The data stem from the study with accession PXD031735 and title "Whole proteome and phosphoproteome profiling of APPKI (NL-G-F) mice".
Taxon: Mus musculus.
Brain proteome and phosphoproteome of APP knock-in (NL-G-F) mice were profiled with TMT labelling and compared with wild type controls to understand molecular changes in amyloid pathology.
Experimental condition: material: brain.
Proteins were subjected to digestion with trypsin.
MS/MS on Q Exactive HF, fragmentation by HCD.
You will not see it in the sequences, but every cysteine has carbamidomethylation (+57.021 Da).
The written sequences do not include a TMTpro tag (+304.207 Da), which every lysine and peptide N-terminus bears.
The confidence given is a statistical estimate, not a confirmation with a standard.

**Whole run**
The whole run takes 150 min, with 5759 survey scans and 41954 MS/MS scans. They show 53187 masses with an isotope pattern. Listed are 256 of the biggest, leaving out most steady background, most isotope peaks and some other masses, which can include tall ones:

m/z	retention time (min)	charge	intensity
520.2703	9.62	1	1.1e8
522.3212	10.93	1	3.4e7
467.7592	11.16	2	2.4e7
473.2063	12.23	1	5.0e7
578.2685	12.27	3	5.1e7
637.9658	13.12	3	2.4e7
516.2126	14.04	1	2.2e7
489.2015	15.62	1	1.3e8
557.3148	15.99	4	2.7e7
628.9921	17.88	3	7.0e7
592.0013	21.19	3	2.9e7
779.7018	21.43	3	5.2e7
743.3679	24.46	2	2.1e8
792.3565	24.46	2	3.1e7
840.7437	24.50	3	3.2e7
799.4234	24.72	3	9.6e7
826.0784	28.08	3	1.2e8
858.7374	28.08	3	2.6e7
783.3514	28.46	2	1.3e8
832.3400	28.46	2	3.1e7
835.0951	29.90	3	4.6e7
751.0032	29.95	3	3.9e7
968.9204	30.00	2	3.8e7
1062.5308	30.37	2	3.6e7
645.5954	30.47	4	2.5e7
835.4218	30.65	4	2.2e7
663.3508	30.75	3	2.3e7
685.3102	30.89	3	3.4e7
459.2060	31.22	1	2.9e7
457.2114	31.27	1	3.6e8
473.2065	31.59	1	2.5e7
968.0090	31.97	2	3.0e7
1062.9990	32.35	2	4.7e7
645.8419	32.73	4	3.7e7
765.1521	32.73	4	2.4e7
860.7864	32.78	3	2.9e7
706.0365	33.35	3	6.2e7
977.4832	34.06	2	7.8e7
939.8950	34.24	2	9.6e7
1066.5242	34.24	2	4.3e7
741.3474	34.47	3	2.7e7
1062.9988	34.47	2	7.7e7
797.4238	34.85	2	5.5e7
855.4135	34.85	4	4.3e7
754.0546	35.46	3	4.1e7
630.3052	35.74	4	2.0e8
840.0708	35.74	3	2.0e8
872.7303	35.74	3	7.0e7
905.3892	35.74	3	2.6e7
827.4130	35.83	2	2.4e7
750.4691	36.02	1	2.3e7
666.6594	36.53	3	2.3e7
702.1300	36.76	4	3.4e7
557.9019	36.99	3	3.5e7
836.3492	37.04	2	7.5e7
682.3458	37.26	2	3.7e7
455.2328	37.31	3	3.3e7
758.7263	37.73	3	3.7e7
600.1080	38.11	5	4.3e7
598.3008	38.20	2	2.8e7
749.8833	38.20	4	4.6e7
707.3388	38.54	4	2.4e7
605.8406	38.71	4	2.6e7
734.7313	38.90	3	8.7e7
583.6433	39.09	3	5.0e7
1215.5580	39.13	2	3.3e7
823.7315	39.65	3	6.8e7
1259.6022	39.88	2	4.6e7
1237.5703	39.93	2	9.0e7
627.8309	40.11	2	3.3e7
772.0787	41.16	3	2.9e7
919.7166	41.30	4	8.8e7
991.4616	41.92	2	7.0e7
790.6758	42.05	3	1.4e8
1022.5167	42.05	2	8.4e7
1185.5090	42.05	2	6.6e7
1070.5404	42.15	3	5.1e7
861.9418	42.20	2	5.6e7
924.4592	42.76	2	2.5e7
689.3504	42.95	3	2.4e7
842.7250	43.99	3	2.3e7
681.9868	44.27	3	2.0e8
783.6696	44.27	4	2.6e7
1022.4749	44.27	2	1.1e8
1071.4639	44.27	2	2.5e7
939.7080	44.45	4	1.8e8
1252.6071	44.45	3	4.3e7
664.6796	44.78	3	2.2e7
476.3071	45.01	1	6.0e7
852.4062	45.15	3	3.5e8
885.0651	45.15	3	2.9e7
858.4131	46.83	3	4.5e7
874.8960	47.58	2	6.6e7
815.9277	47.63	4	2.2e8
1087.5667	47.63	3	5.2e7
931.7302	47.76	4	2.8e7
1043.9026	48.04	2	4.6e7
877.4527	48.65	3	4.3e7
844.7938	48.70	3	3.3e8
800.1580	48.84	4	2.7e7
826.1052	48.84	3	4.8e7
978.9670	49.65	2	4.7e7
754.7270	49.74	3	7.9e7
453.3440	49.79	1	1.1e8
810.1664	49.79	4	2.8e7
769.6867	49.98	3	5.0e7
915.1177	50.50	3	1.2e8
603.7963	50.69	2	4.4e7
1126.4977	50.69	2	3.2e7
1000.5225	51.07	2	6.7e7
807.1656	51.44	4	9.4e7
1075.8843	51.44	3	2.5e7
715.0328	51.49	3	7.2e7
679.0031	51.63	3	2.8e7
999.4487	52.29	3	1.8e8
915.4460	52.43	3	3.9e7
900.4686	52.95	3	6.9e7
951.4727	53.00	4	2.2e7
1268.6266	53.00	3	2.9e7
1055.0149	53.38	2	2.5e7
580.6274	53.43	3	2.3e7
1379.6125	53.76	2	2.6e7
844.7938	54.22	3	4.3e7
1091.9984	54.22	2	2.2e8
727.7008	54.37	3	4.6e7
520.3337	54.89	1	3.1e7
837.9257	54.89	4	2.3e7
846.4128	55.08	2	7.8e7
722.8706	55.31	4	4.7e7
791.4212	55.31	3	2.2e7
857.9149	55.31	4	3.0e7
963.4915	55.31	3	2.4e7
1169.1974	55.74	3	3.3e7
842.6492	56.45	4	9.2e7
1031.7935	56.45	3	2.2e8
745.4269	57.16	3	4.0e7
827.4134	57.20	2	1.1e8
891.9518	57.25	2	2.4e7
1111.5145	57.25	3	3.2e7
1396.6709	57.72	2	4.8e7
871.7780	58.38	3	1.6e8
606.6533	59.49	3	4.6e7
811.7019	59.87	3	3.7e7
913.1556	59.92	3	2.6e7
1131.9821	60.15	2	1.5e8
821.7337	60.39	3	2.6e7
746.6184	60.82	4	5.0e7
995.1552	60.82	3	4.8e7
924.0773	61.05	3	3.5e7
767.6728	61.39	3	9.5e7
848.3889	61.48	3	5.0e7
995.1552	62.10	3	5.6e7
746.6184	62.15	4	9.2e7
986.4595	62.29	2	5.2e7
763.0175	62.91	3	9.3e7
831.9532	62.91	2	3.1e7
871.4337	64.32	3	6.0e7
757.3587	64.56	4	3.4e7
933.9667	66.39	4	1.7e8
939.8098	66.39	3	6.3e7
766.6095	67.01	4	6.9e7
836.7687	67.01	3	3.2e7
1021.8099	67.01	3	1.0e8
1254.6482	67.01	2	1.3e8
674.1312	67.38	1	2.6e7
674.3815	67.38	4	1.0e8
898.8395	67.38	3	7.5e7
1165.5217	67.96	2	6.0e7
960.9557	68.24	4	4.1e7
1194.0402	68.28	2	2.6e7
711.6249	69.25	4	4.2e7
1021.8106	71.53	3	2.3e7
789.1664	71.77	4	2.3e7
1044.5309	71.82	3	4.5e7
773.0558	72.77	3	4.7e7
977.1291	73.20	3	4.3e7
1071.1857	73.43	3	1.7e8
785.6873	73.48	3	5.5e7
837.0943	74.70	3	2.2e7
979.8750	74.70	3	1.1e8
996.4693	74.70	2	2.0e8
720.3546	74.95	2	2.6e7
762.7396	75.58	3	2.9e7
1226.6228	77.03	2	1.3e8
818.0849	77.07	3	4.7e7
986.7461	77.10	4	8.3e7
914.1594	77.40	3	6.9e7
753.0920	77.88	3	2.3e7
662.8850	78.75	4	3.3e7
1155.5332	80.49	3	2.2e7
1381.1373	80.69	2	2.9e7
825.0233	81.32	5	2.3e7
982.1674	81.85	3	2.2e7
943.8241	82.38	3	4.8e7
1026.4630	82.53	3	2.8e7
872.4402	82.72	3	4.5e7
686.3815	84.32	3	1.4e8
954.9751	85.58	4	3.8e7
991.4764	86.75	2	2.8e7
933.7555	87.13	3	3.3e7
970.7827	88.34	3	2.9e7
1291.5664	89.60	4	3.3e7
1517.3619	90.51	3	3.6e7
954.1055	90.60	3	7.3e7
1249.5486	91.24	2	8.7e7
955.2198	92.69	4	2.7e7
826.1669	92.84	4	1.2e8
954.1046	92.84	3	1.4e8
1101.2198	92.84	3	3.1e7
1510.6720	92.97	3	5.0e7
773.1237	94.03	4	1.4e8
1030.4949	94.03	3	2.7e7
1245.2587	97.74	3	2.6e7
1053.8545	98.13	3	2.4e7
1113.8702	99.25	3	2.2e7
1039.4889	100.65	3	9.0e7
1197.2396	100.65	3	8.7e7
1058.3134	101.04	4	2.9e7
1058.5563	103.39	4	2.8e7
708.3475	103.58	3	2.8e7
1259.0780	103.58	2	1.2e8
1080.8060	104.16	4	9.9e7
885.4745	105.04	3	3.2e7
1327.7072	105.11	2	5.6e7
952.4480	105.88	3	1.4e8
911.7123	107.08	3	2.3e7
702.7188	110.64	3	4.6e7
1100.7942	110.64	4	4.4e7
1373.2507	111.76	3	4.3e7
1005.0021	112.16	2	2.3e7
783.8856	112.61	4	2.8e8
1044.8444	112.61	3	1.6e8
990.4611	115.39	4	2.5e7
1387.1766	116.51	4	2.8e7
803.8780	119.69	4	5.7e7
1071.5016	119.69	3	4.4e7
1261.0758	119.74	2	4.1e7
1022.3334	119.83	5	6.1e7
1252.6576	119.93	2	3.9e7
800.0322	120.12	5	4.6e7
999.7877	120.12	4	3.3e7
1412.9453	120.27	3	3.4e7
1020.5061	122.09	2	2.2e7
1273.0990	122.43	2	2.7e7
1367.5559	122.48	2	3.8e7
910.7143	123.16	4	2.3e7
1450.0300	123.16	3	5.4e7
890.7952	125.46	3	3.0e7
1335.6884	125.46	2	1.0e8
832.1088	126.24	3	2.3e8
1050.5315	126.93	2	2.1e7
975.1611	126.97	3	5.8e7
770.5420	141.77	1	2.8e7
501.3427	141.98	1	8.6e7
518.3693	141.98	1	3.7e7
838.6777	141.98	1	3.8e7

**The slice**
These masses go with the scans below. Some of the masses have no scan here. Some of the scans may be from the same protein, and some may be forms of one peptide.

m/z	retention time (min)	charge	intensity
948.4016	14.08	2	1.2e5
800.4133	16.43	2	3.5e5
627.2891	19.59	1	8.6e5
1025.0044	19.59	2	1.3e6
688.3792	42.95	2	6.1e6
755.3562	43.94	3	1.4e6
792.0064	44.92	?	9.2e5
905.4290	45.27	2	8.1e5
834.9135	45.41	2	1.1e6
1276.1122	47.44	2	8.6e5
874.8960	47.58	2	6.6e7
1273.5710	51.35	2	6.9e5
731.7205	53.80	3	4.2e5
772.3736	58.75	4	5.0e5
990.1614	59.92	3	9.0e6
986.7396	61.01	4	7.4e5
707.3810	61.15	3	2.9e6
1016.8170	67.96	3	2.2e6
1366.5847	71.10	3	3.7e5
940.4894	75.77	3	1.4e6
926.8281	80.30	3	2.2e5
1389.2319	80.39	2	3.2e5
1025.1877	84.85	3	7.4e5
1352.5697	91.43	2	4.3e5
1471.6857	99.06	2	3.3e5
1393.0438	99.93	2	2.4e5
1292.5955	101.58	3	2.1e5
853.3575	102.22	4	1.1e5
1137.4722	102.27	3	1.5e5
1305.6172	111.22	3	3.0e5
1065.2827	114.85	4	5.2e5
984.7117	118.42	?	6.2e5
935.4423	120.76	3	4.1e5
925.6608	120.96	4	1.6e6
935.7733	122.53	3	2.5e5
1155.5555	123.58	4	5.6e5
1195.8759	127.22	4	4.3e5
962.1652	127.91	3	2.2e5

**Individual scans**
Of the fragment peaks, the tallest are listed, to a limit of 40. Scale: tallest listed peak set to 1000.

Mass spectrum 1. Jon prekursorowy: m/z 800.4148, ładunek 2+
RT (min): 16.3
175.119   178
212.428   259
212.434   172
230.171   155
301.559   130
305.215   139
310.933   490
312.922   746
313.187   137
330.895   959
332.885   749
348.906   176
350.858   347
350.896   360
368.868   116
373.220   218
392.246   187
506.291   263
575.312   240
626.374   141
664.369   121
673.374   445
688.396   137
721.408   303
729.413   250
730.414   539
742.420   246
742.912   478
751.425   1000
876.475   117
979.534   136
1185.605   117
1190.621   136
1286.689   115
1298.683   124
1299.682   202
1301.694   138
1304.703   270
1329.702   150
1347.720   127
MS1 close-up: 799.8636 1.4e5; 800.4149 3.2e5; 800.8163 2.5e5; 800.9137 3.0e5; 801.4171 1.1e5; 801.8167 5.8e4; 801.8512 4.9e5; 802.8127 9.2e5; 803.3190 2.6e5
Peak annotations:
y1	175.119
whole tag	305.215
y3	373.220
b1	392.246
b2	506.291
b3-H2O	575.312
y5	626.374
b10-H3PO4^2	664.369
b4-H2O	688.396
prec-H3PO4^2	751.425
b6-H3PO4	876.475
Peptide candidates:
#1 SNSLST(+79.97)PRPTR, probability 0.45
#2 SNS(+79.97)LSTPRPTR, probability 0.40
#3 SNSLS(+79.97)TPRPTR, probability 0.15
These differ only in where the modification sits.

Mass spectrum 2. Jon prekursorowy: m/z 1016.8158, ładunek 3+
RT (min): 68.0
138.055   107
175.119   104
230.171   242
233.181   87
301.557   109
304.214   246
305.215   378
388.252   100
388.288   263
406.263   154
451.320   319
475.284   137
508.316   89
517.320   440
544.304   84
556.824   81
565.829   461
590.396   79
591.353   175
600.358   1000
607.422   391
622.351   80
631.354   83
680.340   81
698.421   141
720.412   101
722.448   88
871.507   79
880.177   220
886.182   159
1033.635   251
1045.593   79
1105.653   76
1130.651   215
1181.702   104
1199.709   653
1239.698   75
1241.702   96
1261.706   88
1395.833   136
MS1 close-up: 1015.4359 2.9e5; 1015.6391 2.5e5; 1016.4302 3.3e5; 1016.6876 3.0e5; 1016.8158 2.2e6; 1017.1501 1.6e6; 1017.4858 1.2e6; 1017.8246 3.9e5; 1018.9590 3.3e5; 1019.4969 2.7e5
Peak annotations:
y2^2	304.214
whole tag	305.215
b1	406.263
y1	451.320
b2-H3PO4	475.284
y6-H2O^2	508.316
y6^2	517.320
y2-NH3	590.396
y8-H3PO4^2	600.358
y2	607.422
y10-H3PO4^2	698.421
y3	722.448
y6	1033.635
y8-H3PO4	1199.709
y10-H3PO4	1395.833
Peptide candidates:
#1 TS(+79.97)S(+79.97)KESS(+79.97)PVPS(+79.97)PTLDRK, probability 0.35
#2 TS(+79.97)SKES(+79.97)S(+79.97)PVPS(+79.97)PTLDRK, probability 0.30
#3 TSS(+79.97)KES(+79.97)S(+79.97)PVPS(+79.97)PTLDRK, probability 0.15
These differ only in where the modification sits.

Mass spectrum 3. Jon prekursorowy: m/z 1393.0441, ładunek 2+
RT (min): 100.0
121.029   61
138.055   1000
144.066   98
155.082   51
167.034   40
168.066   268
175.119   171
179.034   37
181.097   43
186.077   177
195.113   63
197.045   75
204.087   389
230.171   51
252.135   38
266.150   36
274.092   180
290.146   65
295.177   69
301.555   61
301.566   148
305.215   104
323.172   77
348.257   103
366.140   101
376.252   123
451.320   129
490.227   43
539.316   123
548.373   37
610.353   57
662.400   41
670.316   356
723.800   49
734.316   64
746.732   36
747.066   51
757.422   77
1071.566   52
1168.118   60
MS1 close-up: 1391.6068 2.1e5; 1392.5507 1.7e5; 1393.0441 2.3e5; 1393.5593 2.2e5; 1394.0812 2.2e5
Peak annotations:
y1	175.119
y2	290.146
whole tag	305.215
a1	348.257
b1	376.252
y4	490.227
b2	539.316
b3	610.353
y6-CH4SO	670.316
y6	734.316
b4	757.422
b6	1071.566
Peptide candidates:
#1 AYAFWQSS(+79.97)EDAGT(+79.97)GDPM(+15.99)AEDR picked at isotope +1, probability 0.35
#2 AYAFWQS(+79.97)SEDAGT(+79.97)GDPM(+15.99)AEDR picked at isotope +1, probability 0.30
#3 AYAFWQS(+79.97)S(+79.97)EDAGTGDPM(+15.99)AEDR picked at isotope +1, probability 0.25
These differ only in where the modification sits.

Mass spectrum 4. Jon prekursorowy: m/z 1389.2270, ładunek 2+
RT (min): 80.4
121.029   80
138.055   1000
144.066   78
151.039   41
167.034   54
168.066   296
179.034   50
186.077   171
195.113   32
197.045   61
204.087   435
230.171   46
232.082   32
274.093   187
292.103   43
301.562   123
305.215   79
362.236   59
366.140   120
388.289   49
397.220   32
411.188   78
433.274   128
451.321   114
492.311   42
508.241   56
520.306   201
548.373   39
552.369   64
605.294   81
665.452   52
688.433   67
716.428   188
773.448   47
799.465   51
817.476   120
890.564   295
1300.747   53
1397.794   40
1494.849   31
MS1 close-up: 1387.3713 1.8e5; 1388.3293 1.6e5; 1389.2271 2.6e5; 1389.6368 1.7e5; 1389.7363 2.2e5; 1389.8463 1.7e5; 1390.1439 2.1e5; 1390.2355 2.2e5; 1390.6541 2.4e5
Peak annotations:
whole tag	305.215
b1	362.236
internal-PPTD	411.188
b2	433.274
y1	451.321
a3	492.311
internal-PPPTD	508.241
b3	520.306
y2	552.369
internal-PPPPTD	605.294
y3	665.452
a5	688.433
b5	716.428
b6-H2O	799.465
b6	817.476
y5	890.564
y9	1300.747
y10	1397.794
y11	1494.849
Peptide candidates:
#1 GASPVTPSTT(+79.97)PPPPTDPQLTK, probability 0.45
#2 GASPVTPS(+79.97)TTPPPPTDPQLTK, probability 0.30
#3 GASPVTPST(+79.97)TPPPPTDPQLTK, probability 0.15
These differ only in where the modification sits.

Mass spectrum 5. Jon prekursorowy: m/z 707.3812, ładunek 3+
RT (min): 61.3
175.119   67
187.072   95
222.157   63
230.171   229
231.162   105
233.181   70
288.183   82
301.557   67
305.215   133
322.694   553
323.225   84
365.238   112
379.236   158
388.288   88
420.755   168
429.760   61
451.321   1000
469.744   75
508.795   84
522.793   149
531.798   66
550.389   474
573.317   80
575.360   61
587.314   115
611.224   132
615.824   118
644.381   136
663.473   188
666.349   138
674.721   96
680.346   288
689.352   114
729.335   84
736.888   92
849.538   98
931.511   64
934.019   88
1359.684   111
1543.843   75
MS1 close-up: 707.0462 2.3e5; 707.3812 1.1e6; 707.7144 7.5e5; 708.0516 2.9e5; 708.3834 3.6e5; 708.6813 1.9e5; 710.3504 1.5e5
Peak annotations:
internal-GE	187.072
b1^2	231.162
b2^2	288.183
whole tag	305.215
b3-H3PO4^2	322.694
b4-H3PO4^2	379.236
b5-H3PO4^2	429.760
y1	451.321
b5-H2O^2	469.744
b7-H3PO4^2	522.793
y2	550.389
b2	575.360
b8-H3PO4^2	587.314
b9-H3PO4^2	615.824
b3-H3PO4	644.381
y3	663.473
prec-H3PO4^3	674.721
b10-H3PO4^2	680.346
b10^2	729.335
b11-H3PO4^2	736.888
y5	849.538
b10-H3PO4	1359.684
Peptide candidates:
#1 RNS(+79.97)LTGEEGELVK, probability 0.99

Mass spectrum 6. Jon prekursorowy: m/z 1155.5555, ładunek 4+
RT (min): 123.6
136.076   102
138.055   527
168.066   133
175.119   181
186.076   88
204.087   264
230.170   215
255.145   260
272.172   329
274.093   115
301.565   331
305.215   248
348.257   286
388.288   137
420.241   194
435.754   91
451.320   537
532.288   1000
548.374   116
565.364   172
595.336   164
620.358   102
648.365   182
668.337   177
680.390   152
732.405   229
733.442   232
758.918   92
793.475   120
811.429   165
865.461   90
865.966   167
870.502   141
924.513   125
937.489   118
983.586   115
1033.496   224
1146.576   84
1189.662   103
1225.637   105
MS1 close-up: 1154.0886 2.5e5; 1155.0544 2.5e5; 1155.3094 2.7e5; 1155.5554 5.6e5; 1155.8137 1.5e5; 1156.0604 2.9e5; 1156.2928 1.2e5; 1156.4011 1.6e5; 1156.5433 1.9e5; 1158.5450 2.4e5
Peak annotations:
Y immonium	136.076
y1	175.119
y2-NH3	255.145
y2	272.172
whole tag	305.215
b1	420.241
b5^2	435.754
y4	532.288
b8-H3PO4^2	595.336
b3	620.358
y6	732.405
b4	733.442
b13-H3PO4^2	865.461
b13-H3PO4^2 M+1	865.966
b5	870.502
b15-H3PO4^2	937.489
b6	983.586
y9	1033.496
y10	1146.576
b8-H3PO4	1189.662
Peptide candidates:
#1 DSILHLHS(+79.97)PTQVDSGITDN(+0.98)GGGTLDVNIDDIGEDTVPYPR picked at isotope +1, probability 0.50
#2 DSILHLHS(+79.97)PTQVDSGITDNGGGTLDVNIDDIGEDTVPYPR picked at isotope +2, probability 0.35
#3 DSILHLHS(+79.97)PTQVDSGITDNGGGTLDVN(+0.98)IDDIGEDTVPYPR picked at isotope +1, probability 0.05
The 1 Da shift has two readings: isotope or deamidation.

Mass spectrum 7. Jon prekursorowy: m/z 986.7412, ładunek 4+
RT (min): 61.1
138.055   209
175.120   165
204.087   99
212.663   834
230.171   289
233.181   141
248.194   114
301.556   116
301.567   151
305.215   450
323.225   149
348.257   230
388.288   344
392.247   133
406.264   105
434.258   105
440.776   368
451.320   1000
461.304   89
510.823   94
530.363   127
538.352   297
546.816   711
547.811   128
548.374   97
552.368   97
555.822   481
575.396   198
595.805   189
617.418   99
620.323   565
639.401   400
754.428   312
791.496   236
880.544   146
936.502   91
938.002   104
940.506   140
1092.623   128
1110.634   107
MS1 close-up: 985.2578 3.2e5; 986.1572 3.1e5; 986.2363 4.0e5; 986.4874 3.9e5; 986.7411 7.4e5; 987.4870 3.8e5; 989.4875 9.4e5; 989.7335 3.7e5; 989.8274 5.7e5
Peak annotations:
whole tag	305.215
b4^2	406.264
b5-H3PO4^2	440.776
y1	451.320
y2	538.352
b7-H3PO4^2	546.816
b7^2	595.805
b2	617.418
y3	639.401
y4	754.428
b5-H3PO4	880.544
y5	940.506
b7-H3PO4	1092.623
Peptide candidates:
#1 RRPPS(+79.97)PDPNTKVS(+79.97)EEAESQQWDTSK picked at isotope +2, probability 0.35
#2 RRPPS(+79.97)PDPNTKVSEEAES(+79.97)QQWDTSK picked at isotope +2, probability 0.30
#3 RRPPS(+79.97)PDPNT(+79.97)KVSEEAESQQWDTSK picked at isotope +2, probability 0.25
These differ only in where the modification sits.

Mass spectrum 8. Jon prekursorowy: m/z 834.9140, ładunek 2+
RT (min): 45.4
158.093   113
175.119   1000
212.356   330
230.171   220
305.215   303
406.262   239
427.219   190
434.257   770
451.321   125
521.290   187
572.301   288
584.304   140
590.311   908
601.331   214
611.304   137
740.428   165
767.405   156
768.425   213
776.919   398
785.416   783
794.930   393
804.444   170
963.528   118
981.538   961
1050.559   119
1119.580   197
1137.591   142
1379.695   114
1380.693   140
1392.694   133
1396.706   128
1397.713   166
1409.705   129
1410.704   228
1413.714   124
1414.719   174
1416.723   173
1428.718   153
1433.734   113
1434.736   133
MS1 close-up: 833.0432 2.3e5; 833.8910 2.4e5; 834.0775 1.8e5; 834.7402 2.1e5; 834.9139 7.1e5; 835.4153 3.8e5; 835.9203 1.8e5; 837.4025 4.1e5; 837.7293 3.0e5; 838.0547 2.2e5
Peak annotations:
y1-NH3	158.093
y1	175.119
whole tag	305.215
a1	406.262
internal-PTLD	427.219
b1	434.257
b2	521.290
y5-NH3	584.304
b3-H3PO4	590.311
y5	601.331
internal-PSPTLD	611.304
y7-H2O	767.405
y7	785.416
y9-H2O	963.528
y9	981.538
y10-H3PO4	1050.559
y11-H3PO4	1137.591
Peptide candidates:
#1 ESS(+79.97)PVPSPTLDR, probability 0.98

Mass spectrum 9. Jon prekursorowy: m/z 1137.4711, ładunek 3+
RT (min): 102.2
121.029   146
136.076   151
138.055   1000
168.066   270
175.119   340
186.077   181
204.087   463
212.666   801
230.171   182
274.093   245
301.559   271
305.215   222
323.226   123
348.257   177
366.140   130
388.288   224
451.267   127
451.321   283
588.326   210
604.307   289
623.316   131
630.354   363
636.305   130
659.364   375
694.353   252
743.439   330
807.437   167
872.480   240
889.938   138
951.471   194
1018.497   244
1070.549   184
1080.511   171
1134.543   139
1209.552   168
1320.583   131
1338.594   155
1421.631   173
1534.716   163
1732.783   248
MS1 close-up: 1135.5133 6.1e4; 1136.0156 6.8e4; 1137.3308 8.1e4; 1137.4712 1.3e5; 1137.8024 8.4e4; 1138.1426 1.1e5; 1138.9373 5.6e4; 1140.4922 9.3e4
Peak annotations:
Y immonium	136.076
y1	175.119
whole tag	305.215
y3	451.267
y4	588.326
b3	623.316
b4-CH4SO	630.354
b9-H3PO4^2	636.305
y5	659.364
b4	694.353
b5-CH4SO	743.439
b5	807.437
b6-CH4SO	872.480
y7	951.471
y8	1080.511
b8-H3PO4	1134.543
y9	1209.552
y10-H2O	1320.583
y10	1338.594
y11-H3PO4	1421.631
y12-H3PO4	1534.716
Peptide candidates:
#1 M(+15.99)GNAIES(+79.97)EHLS(+79.97)ELT(+79.97)EEEYEAHYIR, probability 0.95

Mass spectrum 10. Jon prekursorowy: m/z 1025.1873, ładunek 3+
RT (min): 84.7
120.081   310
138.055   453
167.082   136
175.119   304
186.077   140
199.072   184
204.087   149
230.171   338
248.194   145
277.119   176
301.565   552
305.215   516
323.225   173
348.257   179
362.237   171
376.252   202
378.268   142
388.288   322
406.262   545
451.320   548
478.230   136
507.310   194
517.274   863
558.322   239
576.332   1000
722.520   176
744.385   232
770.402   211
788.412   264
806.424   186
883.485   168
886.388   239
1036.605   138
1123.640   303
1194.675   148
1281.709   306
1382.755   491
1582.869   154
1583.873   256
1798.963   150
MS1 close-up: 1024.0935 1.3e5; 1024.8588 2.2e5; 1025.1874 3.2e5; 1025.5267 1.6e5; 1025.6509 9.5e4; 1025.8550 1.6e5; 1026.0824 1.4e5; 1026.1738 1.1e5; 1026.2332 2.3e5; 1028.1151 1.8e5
Peak annotations:
F immonium	120.081
y1	175.119
internal-FE	277.119
whole tag	305.215
a1	378.268
b1	406.262
b2	507.310
y5	517.274
b3-H3PO4	576.332
b5-H3PO4	788.412
b5	886.388
y7	1036.605
y8	1123.640
y9	1194.675
y10	1281.709
y11	1382.755
y13	1582.869
y13 M+1	1583.873
Peptide candidates:
#1 TTS(+79.97)PDLFESQSLTSASSKPSSAR picked at isotope +1, probability 0.98

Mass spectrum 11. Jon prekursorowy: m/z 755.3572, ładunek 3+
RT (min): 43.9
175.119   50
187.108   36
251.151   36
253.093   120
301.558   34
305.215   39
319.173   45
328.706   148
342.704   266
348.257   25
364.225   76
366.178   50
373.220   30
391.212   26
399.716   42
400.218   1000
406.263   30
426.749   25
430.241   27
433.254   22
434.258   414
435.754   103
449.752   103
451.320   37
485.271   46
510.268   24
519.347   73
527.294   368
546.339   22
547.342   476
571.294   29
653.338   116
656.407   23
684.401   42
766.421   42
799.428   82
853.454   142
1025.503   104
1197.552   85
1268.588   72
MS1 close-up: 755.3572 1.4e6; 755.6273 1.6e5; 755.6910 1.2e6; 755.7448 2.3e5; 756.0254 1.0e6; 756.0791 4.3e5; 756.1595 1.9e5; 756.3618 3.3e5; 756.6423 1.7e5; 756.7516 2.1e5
Peak annotations:
y1	175.119
internal-IH	251.151
internal-HD	253.093
whole tag	305.215
b3^2	342.704
internal-IHD	366.178
y3	373.220
b4-H2O^2	391.212
b4^2	400.218
a1	406.263
y4	430.241
b1	434.258
b5^2	449.752
b6^2	485.271
y5-NH3	510.268
a2	519.347
y5	527.294
b2	547.342
b8^2	571.294
y7-H3PO4	653.338
a3	656.407
b3	684.401
y8-H3PO4	766.421
b4	799.428
y9-H3PO4	853.454
y11-H3PO4	1025.503
y13-H3PO4	1197.552
y14-H3PO4	1268.588
Peptide candidates:
#1 EIHDVAGDGDSLGS(+79.97)PGPTR, probability 0.99

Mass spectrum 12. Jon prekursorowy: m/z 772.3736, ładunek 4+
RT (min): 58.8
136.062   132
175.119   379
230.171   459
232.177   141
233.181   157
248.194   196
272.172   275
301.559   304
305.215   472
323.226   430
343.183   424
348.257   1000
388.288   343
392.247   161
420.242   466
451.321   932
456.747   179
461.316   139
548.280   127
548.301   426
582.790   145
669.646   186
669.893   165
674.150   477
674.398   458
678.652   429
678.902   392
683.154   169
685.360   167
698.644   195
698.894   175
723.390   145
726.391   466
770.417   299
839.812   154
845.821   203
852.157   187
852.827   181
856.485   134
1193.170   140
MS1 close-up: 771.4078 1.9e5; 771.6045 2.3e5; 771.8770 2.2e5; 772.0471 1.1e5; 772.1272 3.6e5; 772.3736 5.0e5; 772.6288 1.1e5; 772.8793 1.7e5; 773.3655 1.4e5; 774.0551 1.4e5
Peak annotations:
whole tag	305.215
b3^2	343.183
a1	392.247
b1	420.242
y1	451.321
b5^2	456.747
b7-H3PO4^2	548.280
b2	548.301
b3	685.360
Peptide candidates:
#1 DQHLNNS(+79.97)SFVPS(+79.97)TSLQRSGDK picked at isotope +1, probability 0.15
#2 DQHLNNS(+79.97)SFVPSTS(+79.97)LQRSGDK picked at isotope +1, probability 0.15
#3 DQHLNNS(+79.97)SFVPSTSLQRS(+79.97)GDK picked at isotope +1, probability 0.15
#4 DQHLNNS(+79.97)S(+79.97)FVPSTSLQRSGDK picked at isotope +1, probability 0.10
These differ only in where the modification sits.

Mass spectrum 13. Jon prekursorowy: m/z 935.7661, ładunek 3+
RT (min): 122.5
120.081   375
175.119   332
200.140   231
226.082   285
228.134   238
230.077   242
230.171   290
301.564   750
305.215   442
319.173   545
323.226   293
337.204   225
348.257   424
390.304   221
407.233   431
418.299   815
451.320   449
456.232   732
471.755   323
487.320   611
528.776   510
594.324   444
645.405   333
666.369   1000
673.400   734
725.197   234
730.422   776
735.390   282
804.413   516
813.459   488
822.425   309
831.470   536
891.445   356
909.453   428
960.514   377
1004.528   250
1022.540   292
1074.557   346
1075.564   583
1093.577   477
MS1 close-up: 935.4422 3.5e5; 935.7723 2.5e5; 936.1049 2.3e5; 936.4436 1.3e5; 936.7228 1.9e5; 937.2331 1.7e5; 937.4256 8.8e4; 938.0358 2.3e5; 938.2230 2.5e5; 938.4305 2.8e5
Peak annotations:
y1	175.119
internal-NL-CO	200.140
internal-NL	228.134
internal-DN	230.077
whole tag	305.215
y3	319.173
a1	390.304
b1	418.299
y4	456.232
b2-H3PO4	487.320
y6	666.369
b3-H3PO4	673.400
b4-H3PO4	730.422
y7-H3PO4	735.390
y8-H3PO4	822.425
b5-H3PO4	831.470
y9-H3PO4	909.453
b6-H3PO4	960.514
y10-H3PO4	1022.540
b7-H3PO4	1074.557
b7-H3PO4 M+1	1075.564
y11-H3PO4	1093.577
Peptide candidates:
#1 LS(+79.97)WGTENLDNVALSSS(+79.97)PIHSGR picked at isotope +1, probability 0.85

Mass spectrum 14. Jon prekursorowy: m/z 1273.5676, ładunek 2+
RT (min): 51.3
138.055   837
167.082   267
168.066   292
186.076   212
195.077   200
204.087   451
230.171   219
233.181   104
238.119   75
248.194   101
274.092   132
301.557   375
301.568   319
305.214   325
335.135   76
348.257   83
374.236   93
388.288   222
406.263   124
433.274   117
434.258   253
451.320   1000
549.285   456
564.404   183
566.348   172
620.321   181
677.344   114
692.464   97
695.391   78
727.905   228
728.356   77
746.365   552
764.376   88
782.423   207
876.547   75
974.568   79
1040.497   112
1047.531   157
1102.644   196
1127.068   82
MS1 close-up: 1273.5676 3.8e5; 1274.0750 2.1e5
Peak annotations:
whole tag	305.214
a1	406.263
b1	434.258
y1	451.320
b2	549.285
y2	564.404
b3	620.321
b4	677.344
y3	692.464
b5-H2O	746.365
b5	764.376
y5-CH4SO	876.547
y7-CH4SO	1102.644
Peptide candidates:
#1 EDAGSPS(+79.97)QGS(+79.97)PETM(+15.99)QLK, probability 0.30
#2 EDAGSPSQGS(+79.97)PET(+79.97)M(+15.99)QLK, probability 0.20
#3 EDAGSPS(+79.97)QGSPET(+79.97)M(+15.99)QLK, probability 0.15
#4 EDAGS(+79.97)PSQGS(+79.97)PETM(+15.99)QLK, probability 0.10
These differ only in where the modification sits.

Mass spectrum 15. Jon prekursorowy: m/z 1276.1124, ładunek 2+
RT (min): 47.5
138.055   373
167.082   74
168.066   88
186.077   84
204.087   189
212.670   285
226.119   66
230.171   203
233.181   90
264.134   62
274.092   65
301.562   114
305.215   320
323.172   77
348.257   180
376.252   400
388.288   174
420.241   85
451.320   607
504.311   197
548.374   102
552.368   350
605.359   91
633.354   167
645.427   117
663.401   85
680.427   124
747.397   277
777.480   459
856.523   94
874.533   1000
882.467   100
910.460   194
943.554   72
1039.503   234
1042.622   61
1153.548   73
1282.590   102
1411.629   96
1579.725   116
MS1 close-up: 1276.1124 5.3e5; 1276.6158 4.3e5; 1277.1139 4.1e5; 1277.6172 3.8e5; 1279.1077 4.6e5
Peak annotations:
internal-PQ	226.119
whole tag	305.215
internal-PPQ	323.172
a1	348.257
b1	376.252
y1	451.320
b2	504.311
y2	552.368
a3	605.359
b3	633.354
y3-NH3	663.401
y3	680.427
b4	747.397
y4	777.480
y5-H2O	856.523
y5	874.533
a5	882.467
b5	910.460
y6-H3PO4	943.554
b6	1039.503
y7-H3PO4	1042.622
b8	1153.548
b9	1282.590
b10	1411.629
b12-H3PO4	1579.725
Peptide candidates:
#1 AQENYEGGEEVS(+79.97)PPQTK, probability 0.99

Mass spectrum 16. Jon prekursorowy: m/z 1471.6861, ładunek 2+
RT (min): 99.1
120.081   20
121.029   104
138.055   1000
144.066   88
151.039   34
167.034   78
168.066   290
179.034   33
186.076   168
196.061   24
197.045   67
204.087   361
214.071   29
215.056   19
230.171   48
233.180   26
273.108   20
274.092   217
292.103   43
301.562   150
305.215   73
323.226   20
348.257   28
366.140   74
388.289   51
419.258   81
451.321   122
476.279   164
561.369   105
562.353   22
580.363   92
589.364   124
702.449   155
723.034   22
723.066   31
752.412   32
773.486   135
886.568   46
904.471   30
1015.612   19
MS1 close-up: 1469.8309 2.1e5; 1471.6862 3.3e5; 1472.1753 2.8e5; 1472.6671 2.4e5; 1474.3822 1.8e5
Peak annotations:
whole tag	305.215
b1	419.258
y1	451.321
b2	476.279
a3	561.369
y2-H2O	562.353
y2	580.363
b3	589.364
b4	702.449
y4	752.412
b5	773.486
b6	886.568
b7	1015.612
Peptide candidates:
#1 NGILAIEGTGSDVDDDM(+15.99)S(+79.97)GDEK, probability 0.65
#2 NGILAIEGTGS(+79.97)DVDDDM(+15.99)SGDEK, probability 0.15
#3 NGILAIEGT(+79.97)GSDVDDDM(+15.99)SGDEK, probability 0.10
These differ only in where the modification sits.

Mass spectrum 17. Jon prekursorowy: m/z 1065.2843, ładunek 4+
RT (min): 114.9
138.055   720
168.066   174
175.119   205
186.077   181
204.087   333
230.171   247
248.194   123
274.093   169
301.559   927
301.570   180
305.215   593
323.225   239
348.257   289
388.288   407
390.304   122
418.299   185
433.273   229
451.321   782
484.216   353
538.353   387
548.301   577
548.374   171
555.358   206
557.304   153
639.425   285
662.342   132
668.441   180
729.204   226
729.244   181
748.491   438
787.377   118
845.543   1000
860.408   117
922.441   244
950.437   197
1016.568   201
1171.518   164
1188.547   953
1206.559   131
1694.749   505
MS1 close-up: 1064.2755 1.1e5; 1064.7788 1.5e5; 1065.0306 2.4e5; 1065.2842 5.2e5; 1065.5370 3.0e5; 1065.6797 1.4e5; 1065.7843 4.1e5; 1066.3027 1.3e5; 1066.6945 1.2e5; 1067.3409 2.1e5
Peak annotations:
whole tag	305.215
b1	433.273
y1	451.321
internal-DPRD	484.216
y2	538.353
b2	548.301
y6^2	639.425
b3	662.342
y4	748.491
y5	845.543
b5-H3PO4	860.408
b8-H3PO4	1188.547
Peptide candidates:
#1 QDNES(+79.97)NVDPRDDVFGYPQQFEDKPPLSK picked at isotope +1, probability 0.60
#2 QDNESNVDPRDDVFGY(+79.97)PQQFEDKPPLSK picked at isotope +1, probability 0.25
These differ only in where the modification sits.

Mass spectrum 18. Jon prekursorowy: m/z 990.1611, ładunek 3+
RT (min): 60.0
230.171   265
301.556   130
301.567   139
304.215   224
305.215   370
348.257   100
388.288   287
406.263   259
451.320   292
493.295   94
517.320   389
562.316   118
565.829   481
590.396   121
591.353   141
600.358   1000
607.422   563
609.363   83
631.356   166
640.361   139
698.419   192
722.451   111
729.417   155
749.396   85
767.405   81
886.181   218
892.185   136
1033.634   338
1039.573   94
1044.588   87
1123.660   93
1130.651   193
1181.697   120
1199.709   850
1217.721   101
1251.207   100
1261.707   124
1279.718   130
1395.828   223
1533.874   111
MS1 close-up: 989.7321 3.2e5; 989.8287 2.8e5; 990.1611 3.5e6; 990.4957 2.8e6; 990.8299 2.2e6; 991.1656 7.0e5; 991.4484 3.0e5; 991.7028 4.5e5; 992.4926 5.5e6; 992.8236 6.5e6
Peak annotations:
y2^2	304.215
whole tag	305.215
b1	406.263
y1	451.320
b2	493.295
y6^2	517.320
b3-H3PO4	562.316
y2-NH3	590.396
y8-H3PO4^2	600.358
y2	607.422
y10-H3PO4^2	698.419
y3	722.451
y6	1033.634
b5-H3PO4	1123.660
y8-H3PO4	1199.709
y10-H3PO4	1395.828
Peptide candidates:
#1 TSS(+79.97)KESS(+79.97)PVPS(+79.97)PTLDRK, probability 0.70
#2 TSSKES(+79.97)S(+79.97)PVPS(+79.97)PTLDRK, probability 0.15
#3 TSS(+79.97)KES(+79.97)SPVPS(+79.97)PTLDRK, probability 0.05
These differ only in where the modification sits.

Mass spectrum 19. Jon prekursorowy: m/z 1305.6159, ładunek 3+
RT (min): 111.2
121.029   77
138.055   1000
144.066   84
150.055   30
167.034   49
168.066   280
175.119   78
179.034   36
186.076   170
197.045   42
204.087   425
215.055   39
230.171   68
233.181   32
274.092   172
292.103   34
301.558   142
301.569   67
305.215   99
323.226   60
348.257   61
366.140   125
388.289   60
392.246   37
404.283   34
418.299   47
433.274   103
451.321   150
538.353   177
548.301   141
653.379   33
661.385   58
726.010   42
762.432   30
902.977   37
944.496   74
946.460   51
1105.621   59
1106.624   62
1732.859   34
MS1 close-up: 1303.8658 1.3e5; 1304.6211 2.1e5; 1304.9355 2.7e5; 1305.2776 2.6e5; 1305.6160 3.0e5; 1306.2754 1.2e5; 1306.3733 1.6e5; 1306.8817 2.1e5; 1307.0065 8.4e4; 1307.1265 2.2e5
Peak annotations: none
Peptide candidates: no peptide assigned

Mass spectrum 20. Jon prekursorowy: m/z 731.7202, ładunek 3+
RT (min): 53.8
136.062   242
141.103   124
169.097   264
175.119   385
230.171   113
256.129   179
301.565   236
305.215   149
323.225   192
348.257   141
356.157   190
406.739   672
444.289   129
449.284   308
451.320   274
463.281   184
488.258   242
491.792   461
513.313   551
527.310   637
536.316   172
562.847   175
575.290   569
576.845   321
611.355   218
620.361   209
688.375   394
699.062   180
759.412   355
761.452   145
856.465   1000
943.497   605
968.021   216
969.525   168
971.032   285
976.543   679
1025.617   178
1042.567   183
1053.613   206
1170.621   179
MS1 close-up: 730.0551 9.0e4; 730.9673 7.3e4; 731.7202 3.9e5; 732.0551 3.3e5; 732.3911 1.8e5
Peak annotations:
internal-PA-CO	141.103
internal-PA	169.097
y1	175.119
internal-SPA	256.129
whole tag	305.215
b6-H3PO4^2	406.739
b7-H3PO4^2	463.281
y5	488.258
b8-H3PO4^2	491.792
b9-H3PO4^2	527.310
y6	575.290
b10-H3PO4^2	576.845
b11-H3PO4^2	620.361
y7	688.375
prec-H3PO4^3	699.062
y8	759.412
y9	856.465
y10	943.497
y11	1042.567
b9-H3PO4	1053.613
y13	1170.621
Peptide candidates:
#1 RPAGGS(+79.97)LGAVSPALSGGQAR, probability 0.99

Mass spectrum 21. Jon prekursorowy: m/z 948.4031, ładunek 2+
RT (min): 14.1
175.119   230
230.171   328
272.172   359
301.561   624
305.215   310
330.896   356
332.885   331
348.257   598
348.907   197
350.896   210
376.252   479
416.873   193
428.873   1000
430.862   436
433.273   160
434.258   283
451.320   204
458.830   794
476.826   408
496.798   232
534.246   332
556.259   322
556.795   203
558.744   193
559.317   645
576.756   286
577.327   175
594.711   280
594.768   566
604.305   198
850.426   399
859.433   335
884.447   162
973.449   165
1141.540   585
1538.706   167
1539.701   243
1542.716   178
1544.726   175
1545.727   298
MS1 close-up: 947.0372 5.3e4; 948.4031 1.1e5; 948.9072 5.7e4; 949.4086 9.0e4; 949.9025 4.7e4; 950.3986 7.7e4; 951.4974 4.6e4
Peak annotations:
y1	175.119
y2	272.172
whole tag	305.215
a1	348.257
b1	376.252
b2	433.273
b4-H3PO4	559.317
y6	604.305
y9-H3PO4	973.449
y11-H3PO4	1141.540
Peptide candidates:
#1 AGGS(+79.97)PAS(+79.97)YHGSTSPR, probability 0.65
#2 AGGS(+79.97)PASYHGSTS(+79.97)PR, probability 0.25
These differ only in where the modification sits.

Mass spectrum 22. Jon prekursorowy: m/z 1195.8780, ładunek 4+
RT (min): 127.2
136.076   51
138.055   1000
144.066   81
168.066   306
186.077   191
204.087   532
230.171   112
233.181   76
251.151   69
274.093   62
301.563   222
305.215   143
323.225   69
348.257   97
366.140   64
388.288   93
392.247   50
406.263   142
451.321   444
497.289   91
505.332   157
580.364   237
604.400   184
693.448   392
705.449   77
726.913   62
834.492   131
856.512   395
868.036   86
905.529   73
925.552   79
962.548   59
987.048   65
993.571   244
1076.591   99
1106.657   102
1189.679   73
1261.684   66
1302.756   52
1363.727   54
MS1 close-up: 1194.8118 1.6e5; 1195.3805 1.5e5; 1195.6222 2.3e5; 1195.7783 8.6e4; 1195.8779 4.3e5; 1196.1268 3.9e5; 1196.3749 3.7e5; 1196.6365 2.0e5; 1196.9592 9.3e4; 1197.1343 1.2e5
Peak annotations: none
Peptide candidates: not identified

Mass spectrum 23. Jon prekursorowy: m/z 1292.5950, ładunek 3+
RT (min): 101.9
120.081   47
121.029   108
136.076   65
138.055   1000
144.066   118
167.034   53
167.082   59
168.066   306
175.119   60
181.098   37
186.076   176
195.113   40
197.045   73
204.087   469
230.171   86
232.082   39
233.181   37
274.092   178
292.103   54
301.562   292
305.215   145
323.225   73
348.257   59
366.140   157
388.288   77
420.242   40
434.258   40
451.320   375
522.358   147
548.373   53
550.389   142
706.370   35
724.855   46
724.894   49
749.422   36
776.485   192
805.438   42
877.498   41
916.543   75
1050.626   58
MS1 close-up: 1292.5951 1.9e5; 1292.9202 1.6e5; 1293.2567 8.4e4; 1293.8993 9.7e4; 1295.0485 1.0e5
Peak annotations:
F immonium	120.081
Y immonium	136.076
whole tag	305.215
y1	451.320
y2	550.389
y4	776.485
y6-H3PO4	916.543
b6	1050.626
Peptide candidates:
#1 RSLFLEQSSAGQYTNS(+79.97)DEEDGYAS(+79.97)PEVK, probability 0.15
#2 RSLFLEQSSAGQY(+79.97)TNSDEEDGYAS(+79.97)PEVK, probability 0.10
#3 RSLFLEQSSAGQYTNSDEEDGY(+79.97)AS(+79.97)PEVK, probability 0.10
#4 RSLFLEQSS(+79.97)AGQYTNSDEEDGYAS(+79.97)PEVK, probability 0.10
These differ only in where the modification sits.

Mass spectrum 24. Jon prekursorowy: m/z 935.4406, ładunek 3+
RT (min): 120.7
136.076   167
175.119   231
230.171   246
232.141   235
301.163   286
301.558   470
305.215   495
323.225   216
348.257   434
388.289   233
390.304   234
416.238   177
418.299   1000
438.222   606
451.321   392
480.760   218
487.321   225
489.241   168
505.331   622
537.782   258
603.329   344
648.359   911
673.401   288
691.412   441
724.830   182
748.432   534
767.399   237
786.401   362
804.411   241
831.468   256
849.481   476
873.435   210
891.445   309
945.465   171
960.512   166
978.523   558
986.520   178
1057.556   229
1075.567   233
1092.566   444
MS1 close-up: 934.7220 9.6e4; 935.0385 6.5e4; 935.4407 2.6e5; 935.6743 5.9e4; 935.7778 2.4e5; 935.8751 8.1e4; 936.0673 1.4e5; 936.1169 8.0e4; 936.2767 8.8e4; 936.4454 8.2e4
Peak annotations:
y1	175.119
y2	232.141
y3-H3PO4	301.163
whole tag	305.215
a1	390.304
b1	418.299
y4-H3PO4	438.222
b2-H2O	487.321
b2	505.331
y6-H3PO4	648.359
b3-H2O	673.401
b3	691.412
b4	748.432
b5-H2O	831.468
b5	849.481
b6-H2O	960.512
b6	978.523
b7	1092.566
Peptide candidates:
#1 LSWGTENLDNVALSSS(+79.97)PIHS(+79.97)GR, probability 0.60
#2 LSWGTENLDNVALS(+79.97)SSPIHS(+79.97)GR, probability 0.20
#3 LSWGTENLDNVALSS(+79.97)SPIHS(+79.97)GR, probability 0.15
These differ only in where the modification sits.

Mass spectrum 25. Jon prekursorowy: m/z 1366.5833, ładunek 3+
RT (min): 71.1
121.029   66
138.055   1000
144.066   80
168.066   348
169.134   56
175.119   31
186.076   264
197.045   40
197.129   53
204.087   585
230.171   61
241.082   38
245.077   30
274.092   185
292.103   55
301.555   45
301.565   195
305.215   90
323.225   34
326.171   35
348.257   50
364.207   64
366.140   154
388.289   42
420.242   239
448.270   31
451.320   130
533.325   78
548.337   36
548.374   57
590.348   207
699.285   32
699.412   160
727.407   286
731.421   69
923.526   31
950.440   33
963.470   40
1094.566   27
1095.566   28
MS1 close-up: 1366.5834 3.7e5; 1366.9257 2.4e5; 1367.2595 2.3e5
Peak annotations:
whole tag	305.215
b4^2	364.207
b1	420.242
b2	533.325
b3	590.348
a4	699.412
b4	727.407
b6	923.526
y7	1094.566
y7 M+1	1095.566
Peptide candidates:
#1 DLGHPVEEEDESGDQ(+0.98)EDDDDEIDDGDKDQDI, probability 0.30
#2 DLGHPVEEEDESGDQEDDDDEIDDGDKDQDI picked at isotope +1, probability 0.25
#3 DLGHPVEEEDESGDQEDDDDEIDDGDKDQ(+0.98)DI, probability 0.05
The 1 Da shift has two readings: isotope or deamidation.

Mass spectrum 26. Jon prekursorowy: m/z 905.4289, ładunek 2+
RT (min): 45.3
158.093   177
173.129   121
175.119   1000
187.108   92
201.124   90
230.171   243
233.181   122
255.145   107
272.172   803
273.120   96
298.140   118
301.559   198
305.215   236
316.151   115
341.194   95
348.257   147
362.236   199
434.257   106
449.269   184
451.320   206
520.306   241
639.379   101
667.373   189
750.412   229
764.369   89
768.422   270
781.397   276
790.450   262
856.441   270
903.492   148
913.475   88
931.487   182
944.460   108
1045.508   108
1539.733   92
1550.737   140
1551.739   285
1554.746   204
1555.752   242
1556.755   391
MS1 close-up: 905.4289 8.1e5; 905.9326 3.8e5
Peak annotations:
y1-NH3	158.093
y1	175.119
y2-NH3	255.145
y2	272.172
whole tag	305.215
y3-H3PO4	341.194
b1	362.236
b2	449.269
b3	520.306
a4	639.379
b4	667.373
b5-H2O	750.412
b5	768.422
y7-H3PO4	781.397
prec-H3PO4^2	856.441
a6	903.492
b6-H2O	913.475
b6	931.487
y8-H3PO4	944.460
y9-H3PO4	1045.508
Peptide candidates:
#1 GSAFTYPSQQS(+79.97)PR, probability 0.98

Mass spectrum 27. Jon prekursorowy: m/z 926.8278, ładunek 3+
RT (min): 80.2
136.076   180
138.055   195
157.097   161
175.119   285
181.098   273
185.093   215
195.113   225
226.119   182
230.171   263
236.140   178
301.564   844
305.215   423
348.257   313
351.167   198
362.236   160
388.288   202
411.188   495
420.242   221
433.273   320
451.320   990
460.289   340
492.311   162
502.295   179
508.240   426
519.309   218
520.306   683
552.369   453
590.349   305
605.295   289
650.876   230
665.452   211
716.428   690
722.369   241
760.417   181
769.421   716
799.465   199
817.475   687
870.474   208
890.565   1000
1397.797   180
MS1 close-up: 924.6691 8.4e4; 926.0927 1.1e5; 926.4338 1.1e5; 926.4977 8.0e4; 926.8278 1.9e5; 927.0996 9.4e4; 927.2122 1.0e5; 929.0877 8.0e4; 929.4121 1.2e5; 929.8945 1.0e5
Peak annotations:
internal-SP-CO	157.097
internal-SP	185.093
internal-PP	195.113
internal-PQ	226.119
whole tag	305.215
b1	362.236
internal-PPTD	411.188
b2	433.273
y1	451.320
a3	492.311
b3-H2O	502.295
internal-PPPTD	508.240
b3	520.306
y2	552.369
internal-PPPPTD	605.295
y9^2	650.876
y3	665.452
b5	716.428
b6-H2O	799.465
b6	817.475
y5	890.565
y10	1397.797
Peptide candidates:
#1 GASPVTPSTT(+79.97)PPPPTDPQLTK picked at isotope +1, probability 0.55
#2 GASPVTPS(+79.97)TTPPPPTDPQLTK picked at isotope +1, probability 0.25
#3 GASPVTPST(+79.97)TPPPPTDPQLTK picked at isotope +1, probability 0.15
These differ only in where the modification sits.

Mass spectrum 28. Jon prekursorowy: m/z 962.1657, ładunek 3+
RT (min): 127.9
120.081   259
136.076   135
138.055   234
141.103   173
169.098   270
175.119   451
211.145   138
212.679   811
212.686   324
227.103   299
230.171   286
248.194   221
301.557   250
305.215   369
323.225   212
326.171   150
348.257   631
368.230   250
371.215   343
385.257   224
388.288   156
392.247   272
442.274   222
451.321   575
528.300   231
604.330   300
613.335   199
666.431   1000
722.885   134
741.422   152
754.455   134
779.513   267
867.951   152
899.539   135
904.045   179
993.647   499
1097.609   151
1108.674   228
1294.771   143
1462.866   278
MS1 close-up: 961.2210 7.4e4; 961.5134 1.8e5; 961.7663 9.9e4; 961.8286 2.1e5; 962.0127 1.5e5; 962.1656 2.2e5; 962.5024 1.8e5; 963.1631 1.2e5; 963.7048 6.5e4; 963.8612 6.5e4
Peak annotations:
y1	175.119
whole tag	305.215
a1	348.257
y3-NH3	368.230
y3	385.257
b8-H3PO4^2	528.300
y6	666.431
b5-NH3	754.455
y7	779.513
b6	899.539
y9	993.647
y10	1108.674
y12	1294.771
y14	1462.866
Peptide candidates:
#1 ARPAAQSS(+79.97)TS(+79.97)PASVDTLLPALPLR picked at isotope +1, probability 0.50
#2 ARPAAQS(+79.97)STS(+79.97)PASVDTLLPALPLR picked at isotope +1, probability 0.25
#3 ARPAAQSS(+79.97)T(+79.97)SPASVDTLLPALPLR picked at isotope +1, probability 0.05
These differ only in where the modification sits.

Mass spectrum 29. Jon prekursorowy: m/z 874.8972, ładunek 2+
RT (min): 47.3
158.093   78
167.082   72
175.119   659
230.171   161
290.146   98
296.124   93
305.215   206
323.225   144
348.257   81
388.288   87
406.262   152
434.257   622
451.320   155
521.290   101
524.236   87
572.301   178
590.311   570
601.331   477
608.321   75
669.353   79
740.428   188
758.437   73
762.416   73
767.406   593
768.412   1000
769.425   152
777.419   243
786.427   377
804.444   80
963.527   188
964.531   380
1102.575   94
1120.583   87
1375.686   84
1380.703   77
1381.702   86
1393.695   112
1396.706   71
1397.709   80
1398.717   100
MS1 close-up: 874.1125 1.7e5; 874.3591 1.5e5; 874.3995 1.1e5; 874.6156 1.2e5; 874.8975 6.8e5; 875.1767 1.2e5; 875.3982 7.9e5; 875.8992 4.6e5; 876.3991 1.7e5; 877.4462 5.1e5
Against scan 8, the neutral mass is about 79.97 Da heavier. The peaks in common include that scan's b1, b2, y1 and y5.
Peak annotations:
y1-NH3	158.093
y1	175.119
y2	290.146
whole tag	305.215
a1	406.262
b1	434.257
b2	521.290
b3-H3PO4	590.311
y5	601.331
y7-H3PO4	767.406
b5-H3PO4	786.427
y9-H3PO4	963.527
Peptide candidates:
#1 ESS(+79.97)PVPS(+79.97)PTLDR, probability 0.98

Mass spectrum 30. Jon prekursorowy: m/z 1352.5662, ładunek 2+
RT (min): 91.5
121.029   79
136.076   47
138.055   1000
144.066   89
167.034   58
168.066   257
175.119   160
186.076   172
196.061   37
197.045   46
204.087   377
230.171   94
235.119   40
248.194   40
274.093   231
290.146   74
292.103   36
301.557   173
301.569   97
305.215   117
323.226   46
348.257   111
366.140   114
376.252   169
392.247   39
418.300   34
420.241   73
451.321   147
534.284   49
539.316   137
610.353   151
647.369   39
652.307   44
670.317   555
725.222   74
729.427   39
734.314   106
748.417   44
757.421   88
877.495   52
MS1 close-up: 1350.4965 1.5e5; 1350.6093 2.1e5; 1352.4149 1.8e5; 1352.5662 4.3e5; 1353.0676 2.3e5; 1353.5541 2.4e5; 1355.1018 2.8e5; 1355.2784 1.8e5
Peak annotations:
Y immonium	136.076
y1	175.119
y2	290.146
whole tag	305.215
a1	348.257
b1	376.252
b2	539.316
b3	610.353
y6-CH4SO	670.317
a4	729.427
y6	734.314
b4	757.421
Peptide candidates:
#1 AYAFWQS(+79.97)SEDAGTGDPM(+15.99)AEDR, probability 0.40
#2 AYAFWQSS(+79.97)EDAGTGDPM(+15.99)AEDR, probability 0.30
#3 AYAFWQSSEDAGT(+79.97)GDPM(+15.99)AEDR, probability 0.15
These differ only in where the modification sits.

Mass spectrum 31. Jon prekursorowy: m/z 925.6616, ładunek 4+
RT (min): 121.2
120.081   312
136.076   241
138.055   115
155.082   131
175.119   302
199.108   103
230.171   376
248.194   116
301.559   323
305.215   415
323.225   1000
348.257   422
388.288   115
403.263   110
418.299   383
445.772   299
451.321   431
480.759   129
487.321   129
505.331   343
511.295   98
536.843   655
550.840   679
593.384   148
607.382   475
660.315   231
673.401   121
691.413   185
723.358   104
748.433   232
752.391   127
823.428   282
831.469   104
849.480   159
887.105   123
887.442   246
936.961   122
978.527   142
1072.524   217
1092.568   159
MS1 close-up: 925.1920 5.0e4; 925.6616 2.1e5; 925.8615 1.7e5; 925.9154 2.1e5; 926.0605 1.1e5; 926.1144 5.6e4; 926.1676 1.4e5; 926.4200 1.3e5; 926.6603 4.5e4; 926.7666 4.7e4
Peak annotations:
y1	175.119
whole tag	305.215
b1	418.299
b2-H2O	487.321
b2	505.331
y5	660.315
b3-H2O	673.401
b3	691.413
b4	748.433
b5-H2O	831.469
b5	849.480
b6	978.527
b7	1092.568
Peptide candidates:
#1 LSWGTENLDNVALSSS(+79.97)PIHSGRS(+79.97)S(+79.97)PCLDR, probability 0.15
#2 LSWGTENLDNVALSS(+79.97)S(+79.97)PIHSGRSS(+79.97)PCLDR, probability 0.10
#3 LSWGTENLDNVALS(+79.97)SS(+79.97)PIHSGRSS(+79.97)PCLDR, probability 0.10
#4 LSWGTENLDNVALSSS(+79.97)PIHS(+79.97)GRSS(+79.97)PCLDR, probability 0.10
These differ only in where the modification sits.

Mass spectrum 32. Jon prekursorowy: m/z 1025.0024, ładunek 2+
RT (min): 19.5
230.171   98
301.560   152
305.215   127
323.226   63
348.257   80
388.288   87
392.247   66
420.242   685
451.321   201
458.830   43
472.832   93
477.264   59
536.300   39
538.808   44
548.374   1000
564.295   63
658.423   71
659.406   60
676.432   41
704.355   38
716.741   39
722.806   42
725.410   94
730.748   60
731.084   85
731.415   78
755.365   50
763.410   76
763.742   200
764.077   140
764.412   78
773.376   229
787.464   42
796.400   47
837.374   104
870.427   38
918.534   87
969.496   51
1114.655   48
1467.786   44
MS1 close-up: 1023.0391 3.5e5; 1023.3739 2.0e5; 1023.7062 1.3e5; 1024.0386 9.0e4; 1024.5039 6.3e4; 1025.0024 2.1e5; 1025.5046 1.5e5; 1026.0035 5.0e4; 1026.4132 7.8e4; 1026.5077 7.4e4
Peak annotations: none
Peptide candidates: none found

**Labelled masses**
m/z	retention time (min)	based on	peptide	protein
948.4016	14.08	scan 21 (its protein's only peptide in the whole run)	AGGS(+79.97)PAS(+79.97)YHGSTSPR (site uncertain)	Epn2 (rests on one peptide)
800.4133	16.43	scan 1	SNSLST(+79.97)PRPTR (site uncertain)	Cep170b
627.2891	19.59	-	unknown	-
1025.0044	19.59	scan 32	unknown	-
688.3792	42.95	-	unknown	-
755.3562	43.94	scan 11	EIHDVAGDGDSLGS(+79.97)PGPTR	Cep170b
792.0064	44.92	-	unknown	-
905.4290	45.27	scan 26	GSAFTYPSQQS(+79.97)PR	Kcnq3
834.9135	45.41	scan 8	ESS(+79.97)PVPSPTLDR	Sptbn1
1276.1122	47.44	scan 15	AQENYEGGEEVS(+79.97)PPQTK	Usp9x
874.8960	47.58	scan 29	ESS(+79.97)PVPS(+79.97)PTLDR	Sptbn1
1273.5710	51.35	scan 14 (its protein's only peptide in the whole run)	EDAGSPS(+79.97)QGS(+79.97)PETM(+15.99)QLK (only a guess)	Slc7a6, if the peptide is right (rests on one peptide)
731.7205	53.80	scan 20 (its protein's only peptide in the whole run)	RPAGGS(+79.97)LGAVSPALSGGQAR	Rab12 (rests on one peptide)
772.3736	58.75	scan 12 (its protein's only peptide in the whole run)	DQHLNNS(+79.97)SFVPS(+79.97)TSLQRSGDK picked at isotope +1 (only a guess)	Pcm1, if the peptide is right (rests on one peptide)
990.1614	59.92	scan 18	TSS(+79.97)KESS(+79.97)PVPS(+79.97)PTLDRK (site uncertain)	Sptbn1
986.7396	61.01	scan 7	RRPPS(+79.97)PDPNTKVS(+79.97)EEAESQQWDTSK picked at isotope +2 (site uncertain)	Sptbn1
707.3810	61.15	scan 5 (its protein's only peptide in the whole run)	RNS(+79.97)LTGEEGELVK	Sgpp1 (rests on one peptide)
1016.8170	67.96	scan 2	TS(+79.97)S(+79.97)KESS(+79.97)PVPS(+79.97)PTLDRK (site uncertain)	Sptbn1
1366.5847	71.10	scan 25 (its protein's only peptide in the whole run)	DLGHPVEEEDESGDQ(+0.98)EDDDDEIDDGDKDQDI (only a guess)	Uso1, if the peptide is right (rests on one peptide)
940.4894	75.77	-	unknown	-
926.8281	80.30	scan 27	GASPVTPSTT(+79.97)PPPPTDPQLTK picked at isotope +1 (site uncertain)	Cep170b
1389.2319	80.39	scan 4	GASPVTPSTT(+79.97)PPPPTDPQLTK (site uncertain)	Cep170b
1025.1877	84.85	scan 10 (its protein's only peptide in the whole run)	TTS(+79.97)PDLFESQSLTSASSKPSSAR picked at isotope +1	Epn2 (rests on one peptide)
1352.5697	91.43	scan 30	AYAFWQS(+79.97)SEDAGTGDPM(+15.99)AEDR (site uncertain)	Kcnq3
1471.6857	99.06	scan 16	NGILAIEGTGSDVDDDM(+15.99)S(+79.97)GDEK (site uncertain)	Usp9x
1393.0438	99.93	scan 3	AYAFWQSS(+79.97)EDAGT(+79.97)GDPM(+15.99)AEDR picked at isotope +1 (site uncertain)	Kcnq3
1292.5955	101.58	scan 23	RSLFLEQSSAGQYTNS(+79.97)DEEDGYAS(+79.97)PEVK (only a guess)	Rimbp2, if the peptide is right
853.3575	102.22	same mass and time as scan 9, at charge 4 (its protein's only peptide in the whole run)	M(+15.99)GNAIES(+79.97)EHLS(+79.97)ELT(+79.97)EEEYEAHYIR	Slc9a8 (rests on one peptide)
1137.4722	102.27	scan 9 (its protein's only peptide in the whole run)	M(+15.99)GNAIES(+79.97)EHLS(+79.97)ELT(+79.97)EEEYEAHYIR	Slc9a8 (rests on one peptide)
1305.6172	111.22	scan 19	unknown	-
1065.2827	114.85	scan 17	QDNES(+79.97)NVDPRDDVFGYPQQFEDKPPLSK picked at isotope +1 (site uncertain)	Usp9x
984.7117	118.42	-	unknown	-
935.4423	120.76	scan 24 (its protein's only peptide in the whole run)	LSWGTENLDNVALSSS(+79.97)PIHS(+79.97)GR (site uncertain)	Ank2 (rests on one peptide)
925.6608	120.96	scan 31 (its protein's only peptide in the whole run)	LSWGTENLDNVALSSS(+79.97)PIHSGRS(+79.97)S(+79.97)PCLDR (only a guess)	Ank2, if the peptide is right (rests on one peptide)
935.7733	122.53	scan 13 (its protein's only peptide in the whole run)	LS(+79.97)WGTENLDNVALSSS(+79.97)PIHSGR picked at isotope +1	Ank2 (rests on one peptide)
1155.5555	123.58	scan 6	DSILHLHS(+79.97)PTQVDSGITDN(+0.98)GGGTLDVNIDDIGEDTVPYPR picked at isotope +1 (uncertain)	Rimbp2
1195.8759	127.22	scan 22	unknown	-
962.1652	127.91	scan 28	ARPAAQSS(+79.97)TS(+79.97)PASVDTLLPALPLR picked at isotope +1 (only a guess)	Cep170b, if the peptide is right

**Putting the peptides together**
- Scans 1, 4, 11 and 27: 3 peptides of Centrosomal protein of 170 kDa protein B (Cep170b, Q80U49). These scans cover residues 532-552, 1099-1109 and 1328-1346 of its 1574 residues. Scan 28 may belong here too.
- Scans 2, 7, 8, 18 and 29: 3 peptides of Spectrin beta chain, non-erythrocytic 1 (Sptbn1, Q62261). These scans cover residues 2098-2122 and 2158-2174 of its 2363 residues.
- Scans 3, 26 and 30: 2 peptides of Potassium voltage-gated channel subfamily KQT member 3 (Kcnq3, Q8K3F6). These scans cover residues 481-501 and 589-601 of its 873 residues.
- Scans 10 and 21: 2 peptides of Epsin-2 (Epn2, Q8CHU3). These scans cover residues 189-203 and 441-463 of its 595 residues.
- Scans 15, 16 and 17: 3 peptides of Ubiquitin carboxyl-terminal hydrolase 9X (Usp9x, P70398). These scans cover residues 1583-1632 and 2536-2552 of its 2559 residues.